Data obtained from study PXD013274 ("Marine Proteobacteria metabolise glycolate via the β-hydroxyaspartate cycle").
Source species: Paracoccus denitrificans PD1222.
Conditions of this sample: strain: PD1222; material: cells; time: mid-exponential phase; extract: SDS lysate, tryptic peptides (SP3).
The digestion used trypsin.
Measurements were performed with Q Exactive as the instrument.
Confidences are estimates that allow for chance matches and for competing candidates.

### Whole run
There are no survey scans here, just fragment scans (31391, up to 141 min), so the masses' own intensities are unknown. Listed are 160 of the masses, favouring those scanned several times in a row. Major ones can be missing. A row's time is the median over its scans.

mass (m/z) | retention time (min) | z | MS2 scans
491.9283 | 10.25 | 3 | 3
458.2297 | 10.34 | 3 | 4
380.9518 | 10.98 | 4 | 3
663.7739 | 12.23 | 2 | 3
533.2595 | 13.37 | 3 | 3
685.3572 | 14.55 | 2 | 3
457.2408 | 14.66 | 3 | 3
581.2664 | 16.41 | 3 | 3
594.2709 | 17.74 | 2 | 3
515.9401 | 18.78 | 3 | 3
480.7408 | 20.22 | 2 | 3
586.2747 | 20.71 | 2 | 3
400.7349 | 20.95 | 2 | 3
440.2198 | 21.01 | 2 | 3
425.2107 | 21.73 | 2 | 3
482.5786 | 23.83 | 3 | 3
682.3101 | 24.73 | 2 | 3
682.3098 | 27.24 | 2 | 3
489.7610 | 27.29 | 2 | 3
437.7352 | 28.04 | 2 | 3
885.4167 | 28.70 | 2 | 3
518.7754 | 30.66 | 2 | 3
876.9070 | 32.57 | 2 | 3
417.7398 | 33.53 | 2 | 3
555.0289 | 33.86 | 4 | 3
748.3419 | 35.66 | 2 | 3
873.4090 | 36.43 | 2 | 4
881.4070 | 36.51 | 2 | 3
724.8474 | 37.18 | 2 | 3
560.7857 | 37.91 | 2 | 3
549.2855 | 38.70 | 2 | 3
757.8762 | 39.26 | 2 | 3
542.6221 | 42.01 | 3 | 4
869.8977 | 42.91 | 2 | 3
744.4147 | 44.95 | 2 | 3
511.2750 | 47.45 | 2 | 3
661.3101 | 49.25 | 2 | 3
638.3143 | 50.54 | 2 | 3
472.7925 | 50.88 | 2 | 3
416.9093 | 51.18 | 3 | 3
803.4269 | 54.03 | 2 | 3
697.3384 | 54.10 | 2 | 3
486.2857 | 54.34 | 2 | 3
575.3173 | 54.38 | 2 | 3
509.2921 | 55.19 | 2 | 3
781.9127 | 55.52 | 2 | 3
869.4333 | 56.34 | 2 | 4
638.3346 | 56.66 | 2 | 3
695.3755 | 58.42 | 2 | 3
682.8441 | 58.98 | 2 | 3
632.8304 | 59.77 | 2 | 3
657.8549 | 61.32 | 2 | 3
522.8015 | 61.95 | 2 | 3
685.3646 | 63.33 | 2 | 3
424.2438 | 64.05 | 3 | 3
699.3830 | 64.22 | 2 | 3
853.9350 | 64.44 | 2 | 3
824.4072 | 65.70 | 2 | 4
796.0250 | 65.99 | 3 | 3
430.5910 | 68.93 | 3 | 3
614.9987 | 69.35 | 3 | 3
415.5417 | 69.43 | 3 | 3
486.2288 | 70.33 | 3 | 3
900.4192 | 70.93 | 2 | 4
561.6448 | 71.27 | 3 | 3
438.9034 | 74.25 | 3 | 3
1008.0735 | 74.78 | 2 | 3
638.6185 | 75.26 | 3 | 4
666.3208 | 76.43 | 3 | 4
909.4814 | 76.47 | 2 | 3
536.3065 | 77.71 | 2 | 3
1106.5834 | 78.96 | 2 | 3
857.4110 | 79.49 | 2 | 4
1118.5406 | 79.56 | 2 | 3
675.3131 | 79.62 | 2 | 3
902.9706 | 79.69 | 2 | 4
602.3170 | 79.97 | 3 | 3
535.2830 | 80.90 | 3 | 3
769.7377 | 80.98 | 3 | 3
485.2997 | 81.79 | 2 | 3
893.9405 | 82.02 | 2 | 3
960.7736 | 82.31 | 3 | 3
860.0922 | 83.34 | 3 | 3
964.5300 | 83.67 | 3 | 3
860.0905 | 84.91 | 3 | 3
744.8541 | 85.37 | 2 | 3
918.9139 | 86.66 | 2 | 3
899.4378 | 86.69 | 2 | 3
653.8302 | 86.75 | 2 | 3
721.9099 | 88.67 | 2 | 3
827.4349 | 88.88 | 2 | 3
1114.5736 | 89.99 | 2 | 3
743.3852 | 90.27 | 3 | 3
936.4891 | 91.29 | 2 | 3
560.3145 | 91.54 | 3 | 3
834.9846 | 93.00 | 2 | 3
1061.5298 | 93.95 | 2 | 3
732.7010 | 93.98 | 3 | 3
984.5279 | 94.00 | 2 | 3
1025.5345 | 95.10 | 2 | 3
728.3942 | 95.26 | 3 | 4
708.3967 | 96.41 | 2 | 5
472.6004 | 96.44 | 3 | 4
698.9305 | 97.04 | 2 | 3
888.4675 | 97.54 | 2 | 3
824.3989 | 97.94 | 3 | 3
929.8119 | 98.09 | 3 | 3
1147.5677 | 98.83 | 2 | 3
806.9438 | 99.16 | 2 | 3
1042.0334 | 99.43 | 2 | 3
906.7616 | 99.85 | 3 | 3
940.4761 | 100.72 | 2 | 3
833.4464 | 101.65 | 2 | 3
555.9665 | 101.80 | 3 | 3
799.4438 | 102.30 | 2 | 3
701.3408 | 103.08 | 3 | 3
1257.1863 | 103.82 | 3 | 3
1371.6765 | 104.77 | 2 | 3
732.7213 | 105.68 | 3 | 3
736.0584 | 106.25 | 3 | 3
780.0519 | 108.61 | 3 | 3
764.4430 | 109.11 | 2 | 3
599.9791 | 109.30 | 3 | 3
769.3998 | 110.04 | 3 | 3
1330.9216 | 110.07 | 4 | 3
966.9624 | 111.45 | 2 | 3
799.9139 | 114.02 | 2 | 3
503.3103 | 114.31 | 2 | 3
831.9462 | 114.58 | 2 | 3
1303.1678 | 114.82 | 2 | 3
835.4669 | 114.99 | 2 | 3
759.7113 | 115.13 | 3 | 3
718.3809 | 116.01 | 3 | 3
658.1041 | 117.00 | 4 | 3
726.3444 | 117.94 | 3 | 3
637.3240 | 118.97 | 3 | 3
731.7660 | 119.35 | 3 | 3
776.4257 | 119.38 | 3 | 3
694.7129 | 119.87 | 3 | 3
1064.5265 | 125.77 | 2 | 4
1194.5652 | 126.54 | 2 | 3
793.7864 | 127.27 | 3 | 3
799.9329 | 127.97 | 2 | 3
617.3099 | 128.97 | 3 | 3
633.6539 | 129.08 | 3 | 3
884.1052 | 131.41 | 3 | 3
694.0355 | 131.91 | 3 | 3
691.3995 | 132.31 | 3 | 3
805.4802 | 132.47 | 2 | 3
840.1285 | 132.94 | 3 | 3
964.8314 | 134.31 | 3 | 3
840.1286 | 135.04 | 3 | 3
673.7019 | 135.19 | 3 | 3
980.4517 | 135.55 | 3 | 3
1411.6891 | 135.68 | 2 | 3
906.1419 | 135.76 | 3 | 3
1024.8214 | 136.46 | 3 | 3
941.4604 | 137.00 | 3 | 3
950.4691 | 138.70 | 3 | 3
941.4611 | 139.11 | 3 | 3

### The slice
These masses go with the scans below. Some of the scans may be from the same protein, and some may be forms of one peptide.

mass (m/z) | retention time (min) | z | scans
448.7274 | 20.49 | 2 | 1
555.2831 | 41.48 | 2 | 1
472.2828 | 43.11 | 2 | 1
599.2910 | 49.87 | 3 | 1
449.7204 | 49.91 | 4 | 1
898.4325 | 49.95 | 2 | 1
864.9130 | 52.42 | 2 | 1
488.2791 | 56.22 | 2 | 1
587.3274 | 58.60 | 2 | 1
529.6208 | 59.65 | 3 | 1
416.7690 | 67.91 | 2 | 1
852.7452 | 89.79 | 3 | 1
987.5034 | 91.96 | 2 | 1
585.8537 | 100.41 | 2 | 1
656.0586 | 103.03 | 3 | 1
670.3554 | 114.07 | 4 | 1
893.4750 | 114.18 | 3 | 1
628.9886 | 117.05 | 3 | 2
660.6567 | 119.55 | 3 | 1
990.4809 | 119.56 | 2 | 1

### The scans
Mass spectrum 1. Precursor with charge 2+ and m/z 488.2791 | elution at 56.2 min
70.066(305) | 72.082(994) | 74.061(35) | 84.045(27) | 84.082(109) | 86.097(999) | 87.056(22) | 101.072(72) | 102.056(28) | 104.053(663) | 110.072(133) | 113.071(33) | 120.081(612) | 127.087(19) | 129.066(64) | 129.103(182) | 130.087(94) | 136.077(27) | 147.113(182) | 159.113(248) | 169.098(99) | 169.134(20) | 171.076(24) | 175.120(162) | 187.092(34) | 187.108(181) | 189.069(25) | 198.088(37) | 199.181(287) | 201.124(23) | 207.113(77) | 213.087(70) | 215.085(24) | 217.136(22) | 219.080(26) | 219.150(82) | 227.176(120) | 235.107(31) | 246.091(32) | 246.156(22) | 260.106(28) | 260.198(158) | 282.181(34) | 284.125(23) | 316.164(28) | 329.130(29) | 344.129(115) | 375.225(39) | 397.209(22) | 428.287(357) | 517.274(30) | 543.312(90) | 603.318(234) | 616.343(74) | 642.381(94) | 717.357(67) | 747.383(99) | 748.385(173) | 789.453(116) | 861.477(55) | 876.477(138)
Ions assigned: 147.113 y1 +K, 260.198 y2 +I, 428.287 y4 +PA, 543.312 y5 +D, 642.381 y6 +V, 789.453 y7 +F, 876.477 y8 +S, 187.108 b2 +VS, 129.103 y1-H2O, 130.087 y1-NH3, 169.098 b2-H2O, 316.164 b3-H2O, 159.113 a2, 207.113 int. SF-CO, 213.087 int. DP, 235.107 int. SF, 282.181 int. PAI, 284.125 int. DPA, 397.209 int. DPAI, 70.066 Imm-P, 72.082 Imm-V, 84.082 Imm-K-NH3, 86.097 Imm-L/I, 120.081 Imm-F
Suggested sequence: VSFVDPAIK
Conf.: 99%
Could also be: nothing close

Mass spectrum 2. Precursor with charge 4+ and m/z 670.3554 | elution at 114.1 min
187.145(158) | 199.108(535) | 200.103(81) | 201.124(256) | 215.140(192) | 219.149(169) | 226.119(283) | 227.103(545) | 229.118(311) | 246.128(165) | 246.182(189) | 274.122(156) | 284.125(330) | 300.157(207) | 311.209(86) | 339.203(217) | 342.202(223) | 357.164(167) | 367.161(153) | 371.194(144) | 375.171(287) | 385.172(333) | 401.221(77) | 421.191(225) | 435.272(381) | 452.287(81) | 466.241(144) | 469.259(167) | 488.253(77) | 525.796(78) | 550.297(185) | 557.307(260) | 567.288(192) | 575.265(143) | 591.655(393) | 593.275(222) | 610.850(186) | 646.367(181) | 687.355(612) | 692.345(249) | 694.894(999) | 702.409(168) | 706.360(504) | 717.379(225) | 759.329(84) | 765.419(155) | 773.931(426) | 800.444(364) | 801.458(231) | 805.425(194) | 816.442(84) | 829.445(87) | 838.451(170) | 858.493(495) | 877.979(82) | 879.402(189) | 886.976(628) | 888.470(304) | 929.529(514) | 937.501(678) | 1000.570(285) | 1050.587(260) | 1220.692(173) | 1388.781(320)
Ions assigned: 435.272 y3 +FLR, 550.297 y4 +D, 687.355 y5 +H, 800.444 y6 +I, 937.501 y7 +H, 469.259 y7²⁺, 1050.587 y8 +I, 525.796 y8²⁺, 1220.692 y10 +GL, 610.850 y10²⁺, 646.367 y11²⁺ +A, 1388.781 y12 +P, 694.894 y12²⁺, 773.931 y14²⁺ +GT, 838.451 y15²⁺ +E, 886.976 y16²⁺ +P, 591.655 y16³⁺, 215.140 b2 +IT, 375.171 b3 +C(+57.02), 488.253 b4 +L, 706.360 b6 +FA, 805.425 b7 +V, 765.419 y14-NH3²⁺, 829.445 y15-H2O²⁺, 877.979 y16-H2O²⁺, 357.164 b3-H2O, 888.470 b8-H2O, 187.145 a2, 199.108 int. TP, 201.124 int. VT, 226.119 int. PAG, 227.103 int. PE, 246.128 int. C(+57.02)L-CO, 274.122 int. C(+57.02)L, 284.125 int. PEG, 339.203 int. PAGL, 385.172 int. TPEG, 421.191 int. C(+57.02)LF, 452.287 int. PAGLI
Suggested sequence: ITC(+57.02)LFAVTPEGTPAGLIHIHDFLR
Conf.: 90%
Could also be: nothing close

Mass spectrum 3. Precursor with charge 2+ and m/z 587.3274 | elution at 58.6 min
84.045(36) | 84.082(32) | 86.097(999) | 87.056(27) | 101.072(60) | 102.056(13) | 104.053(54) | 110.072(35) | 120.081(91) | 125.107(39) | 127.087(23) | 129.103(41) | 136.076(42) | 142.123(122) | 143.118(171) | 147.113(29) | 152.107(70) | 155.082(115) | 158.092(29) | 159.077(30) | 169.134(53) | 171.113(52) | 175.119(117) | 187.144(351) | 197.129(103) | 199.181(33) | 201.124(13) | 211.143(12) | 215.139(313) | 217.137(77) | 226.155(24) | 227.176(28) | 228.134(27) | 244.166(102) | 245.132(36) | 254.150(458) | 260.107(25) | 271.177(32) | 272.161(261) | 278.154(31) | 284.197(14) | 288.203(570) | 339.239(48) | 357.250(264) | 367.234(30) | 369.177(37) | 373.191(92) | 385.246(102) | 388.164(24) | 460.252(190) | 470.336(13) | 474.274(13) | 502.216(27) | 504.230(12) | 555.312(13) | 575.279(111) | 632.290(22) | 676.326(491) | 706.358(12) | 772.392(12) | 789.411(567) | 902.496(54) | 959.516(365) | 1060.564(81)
Ions assigned: 175.119 y1 +R, 288.203 y2 +L, 460.252 y4 +GD, 575.279 y5 +D, 676.326 y6 +T, 789.411 y7 +I, 902.496 y8 +I, 959.516 y9 +G, 1060.564 y10 +T, 215.139 b2 +LT, 272.161 b3 +G, 385.246 b4 +I, 158.092 y1-NH3, 271.177 y2-NH3, 197.129 b2-H2O, 254.150 b3-H2O, 367.234 b4-H2O, 187.144 a2, 244.166 a3, 357.250 a4, 143.118 int. GI-CO, 159.077 int. TG, 171.113 int. GI, 199.181 int. II-CO, 227.176 int. II, 284.197 int. GII, 86.097 Imm-L/I
Suggested sequence: LTGIITDGDLR
Conf.: 99%
Could also be: nothing close

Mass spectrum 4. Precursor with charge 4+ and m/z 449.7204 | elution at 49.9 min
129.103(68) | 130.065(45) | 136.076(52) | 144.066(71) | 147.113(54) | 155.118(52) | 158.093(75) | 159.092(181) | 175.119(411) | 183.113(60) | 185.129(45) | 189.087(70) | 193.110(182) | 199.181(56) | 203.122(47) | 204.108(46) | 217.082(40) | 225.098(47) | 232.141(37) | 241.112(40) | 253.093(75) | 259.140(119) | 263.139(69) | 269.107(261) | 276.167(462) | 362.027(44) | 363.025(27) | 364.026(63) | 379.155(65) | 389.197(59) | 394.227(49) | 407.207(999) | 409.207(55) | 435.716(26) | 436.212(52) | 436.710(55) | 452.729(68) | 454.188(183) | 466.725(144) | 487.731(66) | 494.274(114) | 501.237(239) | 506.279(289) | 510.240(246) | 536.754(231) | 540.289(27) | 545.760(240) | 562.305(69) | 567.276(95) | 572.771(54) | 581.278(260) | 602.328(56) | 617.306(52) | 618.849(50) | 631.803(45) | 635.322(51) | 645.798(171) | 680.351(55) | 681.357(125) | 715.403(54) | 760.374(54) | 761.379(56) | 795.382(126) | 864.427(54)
Ions assigned: 175.119 y1 +R, 276.167 y2 +T, 407.207 y3 +M, 204.108 y3²⁺, 506.279 y4 +V, 635.322 y5 +E, 389.197 y7²⁺ +AA, 864.427 y8 +S, 269.107 b2 +HM, 454.188 b4 +QG, 567.276 b5 +L, 680.351 b6 +L, 795.382 b7 +D, 466.725 b8²⁺ +H, 510.240 b9²⁺ +S, 545.760 b10²⁺ +A, 581.278 b11²⁺ +A, 645.798 b12²⁺ +E, 158.093 y1-NH3, 259.140 y2-NH3, 617.306 y5-H2O, 760.374 y7-NH3, 379.155 b3-H2O, 536.754 b10-H2O²⁺, 241.112 a2, 225.098 int. HS, 253.093 int. DH
Suggested sequence: HMQGLLDHSAAEVMTR
Conf.: 99%
Could also be: nothing close

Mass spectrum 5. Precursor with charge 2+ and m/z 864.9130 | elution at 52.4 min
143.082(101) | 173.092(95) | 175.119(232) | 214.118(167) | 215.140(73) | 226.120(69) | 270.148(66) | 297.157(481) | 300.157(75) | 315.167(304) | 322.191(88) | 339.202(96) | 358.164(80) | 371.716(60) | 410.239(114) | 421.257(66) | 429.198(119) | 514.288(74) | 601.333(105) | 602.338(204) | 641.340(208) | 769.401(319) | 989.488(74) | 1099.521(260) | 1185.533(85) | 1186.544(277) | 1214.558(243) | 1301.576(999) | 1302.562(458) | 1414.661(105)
Ions assigned: 175.119 y1 +R, 322.191 y2 +F, 421.257 y3 +V, 641.340 y5 +GY, 769.401 y6 +Q, 1099.521 y9 +NTD, 1301.576 y11 +SD, 1414.661 y12 +I, 143.082 b2 +AA, 214.118 b3 +A, 315.167 b4 +T, 297.157 b4-H2O, 410.239 b5-H2O, 173.092 int. AT, 215.140 int. TI
Suggested sequence: AAATISDNTDQGYVFR
Conf.: 99%
Could also be: nothing close

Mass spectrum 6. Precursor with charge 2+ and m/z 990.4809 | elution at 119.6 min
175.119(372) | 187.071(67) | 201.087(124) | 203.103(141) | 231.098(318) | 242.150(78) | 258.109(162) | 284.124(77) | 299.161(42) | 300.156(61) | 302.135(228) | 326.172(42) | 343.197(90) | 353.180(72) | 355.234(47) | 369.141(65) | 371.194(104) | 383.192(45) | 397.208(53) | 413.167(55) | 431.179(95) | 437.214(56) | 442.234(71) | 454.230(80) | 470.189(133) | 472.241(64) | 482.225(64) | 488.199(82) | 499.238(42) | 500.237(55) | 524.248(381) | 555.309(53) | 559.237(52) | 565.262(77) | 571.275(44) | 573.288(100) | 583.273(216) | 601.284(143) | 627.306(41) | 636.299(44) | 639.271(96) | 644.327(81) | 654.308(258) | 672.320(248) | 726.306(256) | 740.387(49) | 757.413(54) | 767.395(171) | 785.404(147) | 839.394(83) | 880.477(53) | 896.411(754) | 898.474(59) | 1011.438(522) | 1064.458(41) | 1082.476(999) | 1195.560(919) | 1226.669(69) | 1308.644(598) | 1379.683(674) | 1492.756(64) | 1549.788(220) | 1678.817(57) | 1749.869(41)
Ions assigned: 175.119 y1 +R, 437.214 y3 +FD, 524.248 y4 +S, 639.271 y5 +D, 726.306 y6 +S, 839.394 y7 +L, 896.411 y8 +G, 1011.438 y9 +D, 1082.476 y10 +A, 1195.560 y11 +L, 1308.644 y12 +L, 1379.683 y13 +A, 1492.756 y14 +L, 1549.788 y15 +G, 1678.817 y16 +E, 1749.869 y17 +A, 231.098 b2 +TE, 302.135 b3 +A, 431.179 b4 +E, 488.199 b5 +G, 601.284 b6 +L, 672.320 b7 +A, 785.404 b8 +L, 1064.458 y10-H2O, 284.124 b3-H2O, 413.167 b4-H2O, 470.189 b5-H2O, 583.273 b6-H2O, 654.308 b7-H2O, 767.395 b8-H2O, 880.477 b9-H2O, 203.103 a2, 573.288 a6, 644.327 a7, 757.413 a8, 187.071 int. EG, 201.087 int. EA, 242.150 int. GLA, 258.109 int. AEG, 300.156 int. EGL, 355.234 int. GLAL, 371.194 int. AEGL
Suggested sequence: TEAEGLALLADGLSDSFDR
Conf.: 99%
Could also be: nothing close

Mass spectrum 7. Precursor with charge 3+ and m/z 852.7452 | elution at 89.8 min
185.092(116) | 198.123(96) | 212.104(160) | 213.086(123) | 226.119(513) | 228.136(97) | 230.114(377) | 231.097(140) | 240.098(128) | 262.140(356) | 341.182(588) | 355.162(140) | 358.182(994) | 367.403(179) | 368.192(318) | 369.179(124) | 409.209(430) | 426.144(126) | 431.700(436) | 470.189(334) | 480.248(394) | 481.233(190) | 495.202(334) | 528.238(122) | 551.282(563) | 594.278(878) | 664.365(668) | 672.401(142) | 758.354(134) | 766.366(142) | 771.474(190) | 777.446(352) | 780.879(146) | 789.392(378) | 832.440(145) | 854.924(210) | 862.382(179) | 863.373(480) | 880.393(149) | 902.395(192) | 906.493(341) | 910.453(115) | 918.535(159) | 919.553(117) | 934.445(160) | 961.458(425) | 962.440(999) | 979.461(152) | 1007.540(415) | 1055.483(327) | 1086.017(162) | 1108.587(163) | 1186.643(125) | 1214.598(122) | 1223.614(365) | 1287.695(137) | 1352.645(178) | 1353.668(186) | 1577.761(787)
Ions assigned: 262.140 y2 +DK, 409.209 y3 +F, 480.248 y4 +A, 551.282 y5 +A, 664.365 y6 +I, 777.446 y7 +I, 906.493 y8 +E, 1007.540 y9 +T, 1108.587 y10 +T, 1223.614 y11 +D, 1352.645 y12 +E, 1577.761 y14 +PQ, 789.392 y14²⁺, 1086.017 y19²⁺, 1214.598 y22²⁺ +TGV, 230.114 b2 +QT, 880.393 b8, 979.461 b9 +V, 780.879 y14-NH3²⁺, 212.104 b2-H2O, 213.086 b2-NH3, 368.192 b4-H2O, 369.179 b4-NH3, 862.382 b8-H2O, 863.373 b8-NH3, 431.700 b8-H2O²⁺, 961.458 b9-H2O, 962.440 b9-NH3, 481.233 b9-H2O²⁺, 594.278 b11-NH3²⁺, 198.123 int. PQ-CO, 226.119 int. PQ, 231.097 int. TE, 355.162 int. PQE, 470.189 int. PQED, 495.202 int. PMHE
Suggested sequence: QTGVPMHEVPQEDTTEIIAAFDK
Conf.: 99%
Could also be: nothing close

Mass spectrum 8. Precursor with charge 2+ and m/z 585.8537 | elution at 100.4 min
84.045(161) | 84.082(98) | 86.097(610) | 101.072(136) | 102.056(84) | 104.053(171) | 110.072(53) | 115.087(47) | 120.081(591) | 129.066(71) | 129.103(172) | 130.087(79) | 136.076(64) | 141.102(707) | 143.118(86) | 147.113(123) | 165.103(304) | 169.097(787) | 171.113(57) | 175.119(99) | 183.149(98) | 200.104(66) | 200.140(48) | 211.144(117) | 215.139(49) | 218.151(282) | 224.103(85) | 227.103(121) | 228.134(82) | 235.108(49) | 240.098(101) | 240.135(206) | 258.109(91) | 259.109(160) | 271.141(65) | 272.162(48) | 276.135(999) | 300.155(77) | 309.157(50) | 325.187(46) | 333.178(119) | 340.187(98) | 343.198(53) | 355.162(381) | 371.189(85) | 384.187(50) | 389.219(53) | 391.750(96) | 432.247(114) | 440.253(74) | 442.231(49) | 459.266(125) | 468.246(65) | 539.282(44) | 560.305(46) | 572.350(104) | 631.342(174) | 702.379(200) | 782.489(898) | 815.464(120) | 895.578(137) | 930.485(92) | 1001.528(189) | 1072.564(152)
Ions assigned: 175.119 y1 +R, 459.266 y5, 572.350 y6 +I, 782.489 y8 +PL, 391.750 y8²⁺, 895.578 y9 +I, 276.135 b2 +FQ, 389.219 b3 +I, 259.109 b2-NH3, 228.134 int. GVA, 84.045 Imm-Q-NH3, 86.097 Imm-L/I, 101.072 Imm-Q, 120.081 Imm-F
Suggested sequence: FQIPLIGVAGR
Conf.: 99%
Could also be: nothing close

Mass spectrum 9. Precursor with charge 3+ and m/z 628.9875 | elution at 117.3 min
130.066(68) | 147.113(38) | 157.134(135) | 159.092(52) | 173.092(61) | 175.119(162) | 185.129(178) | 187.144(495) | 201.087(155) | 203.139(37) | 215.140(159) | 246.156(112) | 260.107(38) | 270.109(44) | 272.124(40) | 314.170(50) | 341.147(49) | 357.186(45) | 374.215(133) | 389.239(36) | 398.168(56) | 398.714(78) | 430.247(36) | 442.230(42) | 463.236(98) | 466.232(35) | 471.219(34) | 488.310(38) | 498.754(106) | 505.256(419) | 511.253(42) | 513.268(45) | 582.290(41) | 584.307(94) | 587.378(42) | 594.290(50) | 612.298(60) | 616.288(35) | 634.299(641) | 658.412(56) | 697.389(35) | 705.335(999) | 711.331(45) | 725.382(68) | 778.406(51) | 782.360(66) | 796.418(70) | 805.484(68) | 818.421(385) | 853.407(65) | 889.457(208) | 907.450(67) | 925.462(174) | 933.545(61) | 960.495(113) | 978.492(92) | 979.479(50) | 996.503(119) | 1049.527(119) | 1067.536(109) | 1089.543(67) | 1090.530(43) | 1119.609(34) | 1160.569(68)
Ions assigned: 175.119 y1 +R, 246.156 y2 +A, 374.215 y3 +Q, 505.256 y4 +M, 634.299 y5 +E, 705.335 y6 +A, 818.421 y7 +L, 889.457 y8 +A, 960.495 y9 +A, 1089.543 y10 +E, 1160.569 y11 +A, 215.140 b2 +TI, 612.298 b6, 725.382 b7 +L, 796.418 b8 +A, 925.462 b9 +E, 996.503 b10 +A, 1067.536 b11 +A, 357.186 y3-NH3, 616.288 y5-H2O, 466.232 b5-H2O, 594.290 b6-H2O, 778.406 b8-H2O, 907.450 b9-H2O, 978.492 b10-H2O, 979.479 b10-NH3, 1049.527 b11-H2O, 187.144 a2, 584.307 a6, 697.389 a7, 157.134 int. LA-CO, 173.092 int. AE-CO, 185.129 int. LA, 201.087 int. AE, 260.107 int. MQ, 270.109 int. GPD, 272.124 int. AEA, 314.170 int. LAE, 341.147 int. PDQ, 398.168 int. GPDQ, 442.230 int. QLAE
Suggested sequence: TIGPDQLAEAALAEMQAR
Conf.: 99%
Could also be: nothing close

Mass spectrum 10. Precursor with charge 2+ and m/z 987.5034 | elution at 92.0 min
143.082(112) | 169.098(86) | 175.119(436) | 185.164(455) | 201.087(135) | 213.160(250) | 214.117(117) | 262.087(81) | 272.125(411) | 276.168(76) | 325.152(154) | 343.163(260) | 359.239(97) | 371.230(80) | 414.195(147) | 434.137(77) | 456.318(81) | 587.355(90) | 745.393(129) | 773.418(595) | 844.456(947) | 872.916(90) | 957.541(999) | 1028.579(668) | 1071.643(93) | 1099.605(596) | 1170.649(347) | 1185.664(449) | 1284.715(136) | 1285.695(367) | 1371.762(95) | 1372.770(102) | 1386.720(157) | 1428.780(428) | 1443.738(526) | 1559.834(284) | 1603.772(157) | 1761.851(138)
Ions assigned: 175.119 y1 +R, 359.239 y3 +AL, 587.355 y5 +VE, 773.418 y7 +GE, 844.456 y8 +A, 957.541 y9 +L, 1028.579 y10 +A, 1099.605 y11 +A, 1170.649 y12 +A, 1285.695 y13 +D, 1386.720 y14 +T, 1443.738 y15 +G, 1603.772 y16 +C(+57.02), 1761.851 y18 +GT, 213.160 b2 +VI, 371.230 b4 +GT, 872.916 y18-NH3²⁺, 185.164 a2, 143.082 int. AA, 201.087 int. EA, 214.117 int. AAA, 262.087 int. TC(+57.02), 434.137 int. C(+57.02)GTD
Suggested sequence: VIGTC(+57.02)GTDAAALAGEVEALR
Conf.: 99%
Could also be: nothing close

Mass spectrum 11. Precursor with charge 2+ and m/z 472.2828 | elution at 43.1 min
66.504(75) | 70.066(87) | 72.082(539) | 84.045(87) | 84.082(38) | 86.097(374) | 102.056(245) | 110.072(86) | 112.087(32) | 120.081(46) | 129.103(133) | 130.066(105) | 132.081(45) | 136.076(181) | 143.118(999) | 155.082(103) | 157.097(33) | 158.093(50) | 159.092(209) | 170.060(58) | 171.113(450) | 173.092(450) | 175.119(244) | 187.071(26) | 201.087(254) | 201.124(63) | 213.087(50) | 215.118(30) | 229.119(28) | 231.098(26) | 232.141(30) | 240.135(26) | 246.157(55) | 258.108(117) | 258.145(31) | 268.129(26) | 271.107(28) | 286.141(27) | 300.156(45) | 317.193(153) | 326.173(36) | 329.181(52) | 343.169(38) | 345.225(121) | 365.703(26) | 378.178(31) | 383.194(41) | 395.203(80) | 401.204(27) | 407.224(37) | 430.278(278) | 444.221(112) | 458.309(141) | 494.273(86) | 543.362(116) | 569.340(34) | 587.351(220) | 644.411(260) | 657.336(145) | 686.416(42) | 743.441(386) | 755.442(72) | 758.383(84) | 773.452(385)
Ions assigned: 175.119 y1 +R, 246.157 y2 +A, 317.193 y3 +A, 430.278 y4 +L, 543.362 y5 +I, 644.411 y6 +T, 773.452 y7 +E, 171.113 b2 +AV, 300.156 b3 +E, 401.204 b4 +T, 158.093 y1-NH3, 755.442 y7-H2O, 383.194 b4-H2O, 143.118 a2, 201.124 int. VE-CO, 213.087 int. ET-H2O, 229.119 int. VE, 231.098 int. ET, 72.082 Imm-V, 84.045 Imm-E-H2O, 86.097 Imm-L/I, 102.056 Imm-E, 112.087 Imm-R-NH3
Suggested sequence: AVETILAAR
Conf.: 99%
Could also be: nothing close

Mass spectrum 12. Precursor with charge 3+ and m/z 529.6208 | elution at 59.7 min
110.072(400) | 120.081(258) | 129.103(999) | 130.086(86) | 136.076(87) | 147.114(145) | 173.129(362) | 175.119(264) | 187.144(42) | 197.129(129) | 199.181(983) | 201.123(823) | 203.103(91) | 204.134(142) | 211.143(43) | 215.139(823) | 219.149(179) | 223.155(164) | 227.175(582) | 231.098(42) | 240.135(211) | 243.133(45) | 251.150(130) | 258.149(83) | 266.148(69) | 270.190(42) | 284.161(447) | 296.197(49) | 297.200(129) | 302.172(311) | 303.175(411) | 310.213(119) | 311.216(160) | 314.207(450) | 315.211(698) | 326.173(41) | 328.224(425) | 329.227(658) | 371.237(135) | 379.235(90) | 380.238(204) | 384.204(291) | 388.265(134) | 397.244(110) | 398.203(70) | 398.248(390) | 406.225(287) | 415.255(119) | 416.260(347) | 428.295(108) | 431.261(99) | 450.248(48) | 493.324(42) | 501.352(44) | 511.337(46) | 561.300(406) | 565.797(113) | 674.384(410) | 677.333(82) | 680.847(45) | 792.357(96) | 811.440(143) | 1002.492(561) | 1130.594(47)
Ions assigned: 147.114 y1 +K, 204.134 y2 +G, 431.261 y4 +NL, 677.333 y6 +MD, 792.357 y7 +D, 1002.492 y9 +PL, 1130.594 y10 +K, 565.797 y10²⁺, 680.847 y12²⁺ +TE, 227.175 b2 +LL, 328.224 b3 +T, 398.248 b7²⁺, 129.103 y1-H2O, 130.086 y1-NH3, 310.213 b3-H2O, 199.181 a2, 326.173 int. PLD
Suggested sequence: LLTEKPLDMDNLGK
Conf.: 99%
Could also be: nothing close

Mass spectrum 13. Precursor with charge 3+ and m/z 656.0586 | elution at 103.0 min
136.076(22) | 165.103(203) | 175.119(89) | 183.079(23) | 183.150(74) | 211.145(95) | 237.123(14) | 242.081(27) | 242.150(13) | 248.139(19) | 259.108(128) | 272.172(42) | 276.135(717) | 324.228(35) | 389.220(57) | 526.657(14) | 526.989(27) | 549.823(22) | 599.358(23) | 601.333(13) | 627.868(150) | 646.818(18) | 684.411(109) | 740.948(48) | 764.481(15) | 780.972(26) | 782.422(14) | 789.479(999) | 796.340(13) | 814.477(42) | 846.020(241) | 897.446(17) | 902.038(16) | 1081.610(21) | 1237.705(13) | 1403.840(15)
Relative to scan 8, this peptide measures about 795.46 Da heavier. Recurring here: that scan's b2, b3 and y1. Moved by the same mass, divided by the ion's charge: that scan's y8²⁺ to 789.479 (y15²⁺ here).
Ions assigned: 175.119 y1 +R, 814.477 y7, 549.823 y10²⁺ +AGR, 627.868 y12²⁺ +GV, 684.411 y13²⁺ +I, 740.948 y14²⁺ +L, 789.479 y15²⁺ +P, 526.657 y15³⁺, 846.020 y16²⁺ +I, 276.135 b2 +FQ, 389.220 b3 +I, 599.358 b5 +PL, 1081.610 y10-NH3, 1237.705 y12-NH3, 780.972 y15-NH3²⁺, 259.108 b2-NH3, 248.139 a2, 183.150 int. IP-CO, 211.145 int. IP, 242.150 int. QI, 324.228 int. IPL
Suggested sequence: FQIPLIGVAGRPQSTLLR
Conf.: 90%
Could also be: nothing close

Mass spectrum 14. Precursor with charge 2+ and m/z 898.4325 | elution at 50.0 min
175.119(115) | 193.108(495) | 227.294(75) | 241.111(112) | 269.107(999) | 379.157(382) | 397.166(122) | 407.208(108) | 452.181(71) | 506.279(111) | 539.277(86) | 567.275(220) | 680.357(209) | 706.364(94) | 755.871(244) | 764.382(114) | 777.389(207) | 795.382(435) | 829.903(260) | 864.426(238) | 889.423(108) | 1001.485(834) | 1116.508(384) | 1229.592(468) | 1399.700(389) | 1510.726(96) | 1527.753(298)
Same neutral mass as scan 4, in a different charge state and at about the same time. The peaks in common include that scan's b2, b5, b6, b7, y1, y3, y4 and y8.
Ions assigned: 175.119 y1 +R, 407.208 y3 +MT, 506.279 y4 +V, 706.364 y6 +AE, 777.389 y7 +A, 864.426 y8 +S, 1001.485 y9 +H, 1116.508 y10 +D, 1229.592 y11 +L, 1399.700 y13 +GL, 1527.753 y14 +Q, 764.382 y14²⁺, 829.903 y15²⁺ +M, 269.107 b2 +HM, 397.166 b3 +Q, 567.275 b5 +GL, 680.357 b6 +L, 795.382 b7 +D, 1510.726 y14-NH3, 755.871 y14-NH3²⁺, 379.157 b3-H2O, 241.111 a2, 539.277 a5, 889.423 prec-H2O²⁺
Suggested sequence: HMQGLLDHSAAEVMTR
Conf.: 99%
Could also be: nothing close

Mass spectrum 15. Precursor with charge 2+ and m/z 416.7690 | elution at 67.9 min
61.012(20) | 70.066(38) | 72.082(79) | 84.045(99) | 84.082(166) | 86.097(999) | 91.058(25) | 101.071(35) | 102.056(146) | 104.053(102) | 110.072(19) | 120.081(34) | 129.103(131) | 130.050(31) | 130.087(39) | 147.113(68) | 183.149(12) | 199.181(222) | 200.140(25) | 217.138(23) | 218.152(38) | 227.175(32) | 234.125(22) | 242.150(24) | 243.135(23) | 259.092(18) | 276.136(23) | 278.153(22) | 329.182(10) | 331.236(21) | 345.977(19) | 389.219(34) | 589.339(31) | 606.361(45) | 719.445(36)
Ions assigned: 147.113 y1 +K, 218.152 y2 +A, 331.236 y3 +L, 606.361 y5 +QF, 719.445 y6 +L, 227.175 b2 +LL, 129.103 y1-H2O, 130.087 y1-NH3, 200.140 y2-H2O, 589.339 y5-NH3, 199.181 a2, 242.150 int. LQ, 276.136 int. QF, 389.219 int. LQF, 84.045 Imm-Q-NH3, 84.082 Imm-K-NH3, 86.097 Imm-L/I, 101.071 Imm-Q, 120.081 Imm-F
Suggested sequence: LLQFLAK
Conf.: 99%
Could also be: nothing close

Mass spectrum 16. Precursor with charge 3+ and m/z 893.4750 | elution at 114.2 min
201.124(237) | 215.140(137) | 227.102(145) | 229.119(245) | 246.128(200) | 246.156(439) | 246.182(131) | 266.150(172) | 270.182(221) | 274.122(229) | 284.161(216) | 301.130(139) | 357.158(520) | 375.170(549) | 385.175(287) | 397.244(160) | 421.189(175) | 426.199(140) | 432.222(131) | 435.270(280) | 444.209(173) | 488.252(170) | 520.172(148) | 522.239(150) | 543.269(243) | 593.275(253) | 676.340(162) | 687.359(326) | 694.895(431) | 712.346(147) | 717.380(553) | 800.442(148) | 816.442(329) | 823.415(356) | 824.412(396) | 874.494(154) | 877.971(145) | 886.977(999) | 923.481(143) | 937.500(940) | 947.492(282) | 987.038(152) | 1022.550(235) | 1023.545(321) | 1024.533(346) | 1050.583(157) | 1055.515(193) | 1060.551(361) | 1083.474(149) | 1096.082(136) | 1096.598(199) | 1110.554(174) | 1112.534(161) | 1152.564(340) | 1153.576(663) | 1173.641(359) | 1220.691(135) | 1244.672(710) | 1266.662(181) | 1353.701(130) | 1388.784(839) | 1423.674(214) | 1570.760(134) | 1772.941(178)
The same neutral mass as scan 2, at another charge and at about the same time. Shared peaks include scan 2's y5, y6, y7, y8, y10, y12, y12²⁺ and y16²⁺.
Ions assigned: 435.270 y3 +FLR, 687.359 y5 +HD, 800.442 y6 +I, 937.500 y7 +H, 1050.583 y8 +I, 1220.691 y10 +GL, 1388.784 y12 +PA, 694.895 y12²⁺, 1772.941 y16, 886.977 y16²⁺, 987.038 y18²⁺ +VT, 1022.550 y19²⁺ +A, 1096.082 y20²⁺ +F, 215.140 b2 +IT, 375.170 b3 +C(+57.02), 488.252 b4 +L, 877.971 y16-H2O²⁺, 357.158 b3-H2O, 385.175 int. TPEG, 421.189 int. C(+57.02)LF, 522.239 int. TC(+57.02)LF
Suggested sequence: ITC(+57.02)LFAVTPEGTPAGLIHIHDFLR
Conf.: 99%
Could also be: nothing close
Probably co-isolated: AVVAGEYDHLPEAAFYMVGGIEDVK (3+), giving 246.182 y2, 270.182 b3, 717.380 y7, 816.442 y8, 947.492 y9, 1055.515 b10, 1110.554 y10, 1152.564 b11, 1570.760 b15

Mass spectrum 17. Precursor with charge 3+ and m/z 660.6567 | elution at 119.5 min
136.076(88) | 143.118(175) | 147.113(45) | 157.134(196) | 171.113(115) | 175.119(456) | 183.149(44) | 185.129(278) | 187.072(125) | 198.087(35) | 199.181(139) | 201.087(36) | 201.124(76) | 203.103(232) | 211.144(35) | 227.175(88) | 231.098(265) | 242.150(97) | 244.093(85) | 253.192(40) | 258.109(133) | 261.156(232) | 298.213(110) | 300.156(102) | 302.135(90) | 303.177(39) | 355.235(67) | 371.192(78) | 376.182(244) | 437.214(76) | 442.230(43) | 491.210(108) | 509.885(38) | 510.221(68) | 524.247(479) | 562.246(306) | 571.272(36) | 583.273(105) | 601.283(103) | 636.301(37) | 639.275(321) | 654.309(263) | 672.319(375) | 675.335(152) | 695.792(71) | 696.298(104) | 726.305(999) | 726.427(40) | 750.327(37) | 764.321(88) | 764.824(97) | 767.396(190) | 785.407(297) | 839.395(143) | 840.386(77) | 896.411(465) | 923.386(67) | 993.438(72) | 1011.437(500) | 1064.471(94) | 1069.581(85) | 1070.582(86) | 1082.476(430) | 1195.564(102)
Same neutral mass as scan 6, at another charge and at about the same time. Shared peaks include that scan's y4, y5, y6, y7, y8, y9, y10 and y11.
Ions assigned: 175.119 y1 +R, 437.214 y3 +FD, 524.247 y4 +S, 639.275 y5 +D, 726.305 y6 +S, 839.395 y7 +L, 896.411 y8 +G, 1011.437 y9 +D, 1082.476 y10 +A, 1195.564 y11 +L, 231.098 b2 +TE, 302.135 b3 +A, 601.283 b6 +EGL, 672.319 b7 +A, 785.407 b8 +L, 993.438 y9-H2O, 1064.471 y10-H2O, 583.273 b6-H2O, 654.309 b7-H2O, 767.396 b8-H2O, 203.103 a2, 143.118 int. GL-CO, 157.134 int. LA-CO, 171.113 int. GL, 185.129 int. LA, 187.072 int. EG, 199.181 int. LL-CO, 201.087 int. EA, 201.124 int. LS, 227.175 int. LL, 242.150 int. GLA, 244.093 int. ADG, 258.109 int. AEG, 298.213 int. LAL, 300.156 int. EGL, 355.235 int. GLAL, 371.192 int. AEGL
Suggested sequence: TEAEGLALLADGLSDSFDR
Conf.: 99%
Could also be: nothing close

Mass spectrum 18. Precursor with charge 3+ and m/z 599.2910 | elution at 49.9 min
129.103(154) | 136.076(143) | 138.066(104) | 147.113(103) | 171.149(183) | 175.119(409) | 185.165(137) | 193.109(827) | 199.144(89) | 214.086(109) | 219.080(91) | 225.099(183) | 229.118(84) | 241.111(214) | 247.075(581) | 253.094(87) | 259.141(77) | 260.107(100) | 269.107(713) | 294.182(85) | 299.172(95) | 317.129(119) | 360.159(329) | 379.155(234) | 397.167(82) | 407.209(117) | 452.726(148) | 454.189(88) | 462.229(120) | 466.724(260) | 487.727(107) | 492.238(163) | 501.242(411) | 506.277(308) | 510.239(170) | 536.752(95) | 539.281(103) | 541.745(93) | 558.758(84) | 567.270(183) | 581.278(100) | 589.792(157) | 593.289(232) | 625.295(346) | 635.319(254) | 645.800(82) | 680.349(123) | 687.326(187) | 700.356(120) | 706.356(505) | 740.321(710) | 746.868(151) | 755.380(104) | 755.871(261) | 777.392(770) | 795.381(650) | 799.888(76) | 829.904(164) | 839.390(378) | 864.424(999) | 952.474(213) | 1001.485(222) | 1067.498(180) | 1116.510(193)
Same neutral mass as scan 14, at another charge and at about the same time. Recurring here: scan 14's y3, y4, y6, y7, y8, y9, y10 and y15²⁺.
Ions assigned: 175.119 y1 +R, 407.209 y3 +MT, 506.277 y4 +V, 635.319 y5 +E, 706.356 y6 +A, 777.392 y7 +A, 864.424 y8 +S, 1001.485 y9 +H, 501.242 y9²⁺, 1116.510 y10 +D, 558.758 y10²⁺, 700.356 y13²⁺ +GLL, 829.904 y15²⁺ +MQ, 269.107 b2 +HM, 397.167 b3 +Q, 454.189 b4 +G, 567.270 b5 +L, 680.349 b6 +L, 795.381 b7 +D, 466.724 b8²⁺ +H, 510.239 b9²⁺ +S, 581.278 b11²⁺ +AA, 645.800 b12²⁺ +E, 259.141 y2-NH3, 492.238 y9-H2O²⁺, 755.380 y14-H2O²⁺, 755.871 y14-NH3²⁺, 379.155 b3-H2O, 536.752 b10-H2O²⁺, 241.111 a2, 593.289 prec-H2O³⁺, 225.099 int. HS, 229.118 int. LD, 253.094 int. DH, 260.107 int. MQ, 299.172 int. QGL, 317.129 int. MQG
Suggested sequence: HMQGLLDHSAAEVMTR
Conf.: 99%
Could also be: nothing close
Probably co-isolated: MDLVDYSAER (2+), giving 247.075 b2, 360.159 b3, 462.229 y4, 625.295 y5, 740.321 y6, 839.390 y7, 952.474 y8, 1067.498 y9

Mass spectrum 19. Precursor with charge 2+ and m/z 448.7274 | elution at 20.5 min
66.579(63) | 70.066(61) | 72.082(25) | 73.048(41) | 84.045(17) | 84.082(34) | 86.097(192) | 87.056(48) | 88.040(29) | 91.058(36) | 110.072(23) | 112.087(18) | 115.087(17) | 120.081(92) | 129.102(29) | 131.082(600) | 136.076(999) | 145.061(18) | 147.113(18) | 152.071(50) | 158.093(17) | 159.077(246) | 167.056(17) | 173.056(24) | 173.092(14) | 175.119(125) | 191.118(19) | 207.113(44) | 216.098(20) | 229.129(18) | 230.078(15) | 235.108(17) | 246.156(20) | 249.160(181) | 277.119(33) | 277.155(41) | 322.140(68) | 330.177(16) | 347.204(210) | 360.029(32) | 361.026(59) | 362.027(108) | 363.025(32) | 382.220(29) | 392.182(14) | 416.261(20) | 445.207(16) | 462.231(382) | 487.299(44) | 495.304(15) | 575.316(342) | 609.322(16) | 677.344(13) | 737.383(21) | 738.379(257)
Ions assigned: 175.119 y1 +R, 246.156 y2 +A, 347.204 y3 +T, 462.231 y4 +D, 575.316 y5 +L, 738.379 y6 +Y, 159.077 b2 +SA, 322.140 b3 +Y, 158.093 y1-NH3, 229.129 y2-NH3, 330.177 y3-NH3, 445.207 y4-NH3, 131.082 a2, 173.092 int. TA, 207.113 int. AY-CO, 235.108 int. AY, 249.160 int. YL-CO, 277.155 int. YL, 392.182 int. YLD, 86.097 Imm-L/I, 88.040 Imm-D, 112.087 Imm-R-NH3, 136.076 Imm-Y
Suggested sequence: SAYLDTAR
Conf.: 99%
Could also be: nothing close

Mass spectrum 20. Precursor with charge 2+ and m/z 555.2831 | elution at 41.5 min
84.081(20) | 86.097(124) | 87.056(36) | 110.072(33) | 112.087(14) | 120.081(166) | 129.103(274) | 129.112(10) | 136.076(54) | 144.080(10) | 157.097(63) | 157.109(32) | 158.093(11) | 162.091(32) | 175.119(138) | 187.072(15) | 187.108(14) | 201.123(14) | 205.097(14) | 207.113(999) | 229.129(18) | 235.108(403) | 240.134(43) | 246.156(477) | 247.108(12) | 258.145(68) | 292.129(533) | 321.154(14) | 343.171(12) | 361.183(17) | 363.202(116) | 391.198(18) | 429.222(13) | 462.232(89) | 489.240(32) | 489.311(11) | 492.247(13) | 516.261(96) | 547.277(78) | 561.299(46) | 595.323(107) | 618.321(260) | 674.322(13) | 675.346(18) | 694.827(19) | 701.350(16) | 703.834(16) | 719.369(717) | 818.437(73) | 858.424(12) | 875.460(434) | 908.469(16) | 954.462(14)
Ions assigned: 175.119 y1 +R, 246.156 y2 +A, 361.183 y3 +D, 462.232 y4 +T, 561.299 y5 +V, 618.321 y6 +G, 719.369 y7 +T, 818.437 y8 +V, 875.460 y9 +G, 235.108 b2 +SF, 292.129 b3 +G, 391.198 b4 +V, 492.247 b5 +T, 157.109 y1-H2O, 158.093 y1-NH3, 229.129 y2-NH3, 343.171 y3-H2O, 858.424 y9-NH3, 207.113 a2, 363.202 a4, 129.103 int. GV-CO, 157.097 int. GV, 187.072 int. DA, 201.123 int. VT, 205.097 int. FG, 240.134 int. GVT-H2O, 258.145 int. GVT, 112.087 Imm-R-NH3, 120.081 Imm-F, 129.112 Imm-R
Suggested sequence: SFGVTGVTDAR
Conf.: 99%
Could also be: nothing close

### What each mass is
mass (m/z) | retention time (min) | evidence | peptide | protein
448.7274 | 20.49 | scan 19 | SAYLDTAR | KpsF/GutQ family protein (A1B5A1)
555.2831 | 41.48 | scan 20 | SFGVTGVTDAR | KpsF/GutQ family protein (A1B5A1)
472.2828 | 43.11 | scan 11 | AVETILAAR | KpsF/GutQ family protein (A1B5A1)
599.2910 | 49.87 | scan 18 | HMQGLLDHSAAEVMTR | KpsF/GutQ family protein (A1B5A1)
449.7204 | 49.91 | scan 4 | HMQGLLDHSAAEVMTR | KpsF/GutQ family protein (A1B5A1)
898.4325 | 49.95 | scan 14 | HMQGLLDHSAAEVMTR | KpsF/GutQ family protein (A1B5A1)
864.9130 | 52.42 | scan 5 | AAATISDNTDQGYVFR | (Glutamate--ammonia-ligase) adenylyltransferase (A1B415)
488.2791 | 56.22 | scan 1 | VSFVDPAIK | Uncharacterized protein (A1B6R5)
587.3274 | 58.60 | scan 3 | LTGIITDGDLR | KpsF/GutQ family protein (A1B5A1)
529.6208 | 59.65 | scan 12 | LLTEKPLDMDNLGK | (Glutamate--ammonia-ligase) adenylyltransferase (A1B415)
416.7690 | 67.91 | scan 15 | LLQFLAK | Uncharacterized protein (A1B6R5)
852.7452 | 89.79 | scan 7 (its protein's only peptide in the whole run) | QTGVPMHEVPQEDTTEIIAAFDK | TRAP dicarboxylate transporter-DctP subunit (A1BBM2) (rests on one peptide)
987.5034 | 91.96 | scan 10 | VIGTC(+57.02)GTDAAALAGEVEALR | (Glutamate--ammonia-ligase) adenylyltransferase (A1B415)
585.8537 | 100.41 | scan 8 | FQIPLIGVAGR | KpsF/GutQ family protein (A1B5A1)
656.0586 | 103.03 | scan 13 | FQIPLIGVAGRPQSTLLR | KpsF/GutQ family protein (A1B5A1)
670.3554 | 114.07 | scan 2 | ITC(+57.02)LFAVTPEGTPAGLIHIHDFLR | KpsF/GutQ family protein (A1B5A1)
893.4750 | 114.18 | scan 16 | ITC(+57.02)LFAVTPEGTPAGLIHIHDFLR | KpsF/GutQ family protein (A1B5A1)
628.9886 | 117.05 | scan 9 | TIGPDQLAEAALAEMQAR | KpsF/GutQ family protein (A1B5A1)
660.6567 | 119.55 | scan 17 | TEAEGLALLADGLSDSFDR | KpsF/GutQ family protein (A1B5A1)
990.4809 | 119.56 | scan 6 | TEAEGLALLADGLSDSFDR | KpsF/GutQ family protein (A1B5A1)

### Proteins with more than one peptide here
- Scans 1 and 15: 2 peptides of Uncharacterized protein (Pden_3128, A1B6R5). These scans cover residues 31-37 and 360-368 of its 413 residues.
- Scans 2, 3, 4, 6, 8, 9, 11, 13, 14, 16, 17, 18, 19 and 20: 10 peptides of KpsF/GutQ family protein (Pden_2608, A1B5A1). These scans cover residues 2-9, 14-41, 114-131, 225-235, 238-248, 250-265, 269-286 and 288-311 of its 315 residues.
- Scans 5, 10 and 12: 3 peptides of (Glutamate--ammonia-ligase) adenylyltransferase (Pden_2167, A1B415). These scans cover residues 200-215, 755-774 and 875-888 of its 933 residues.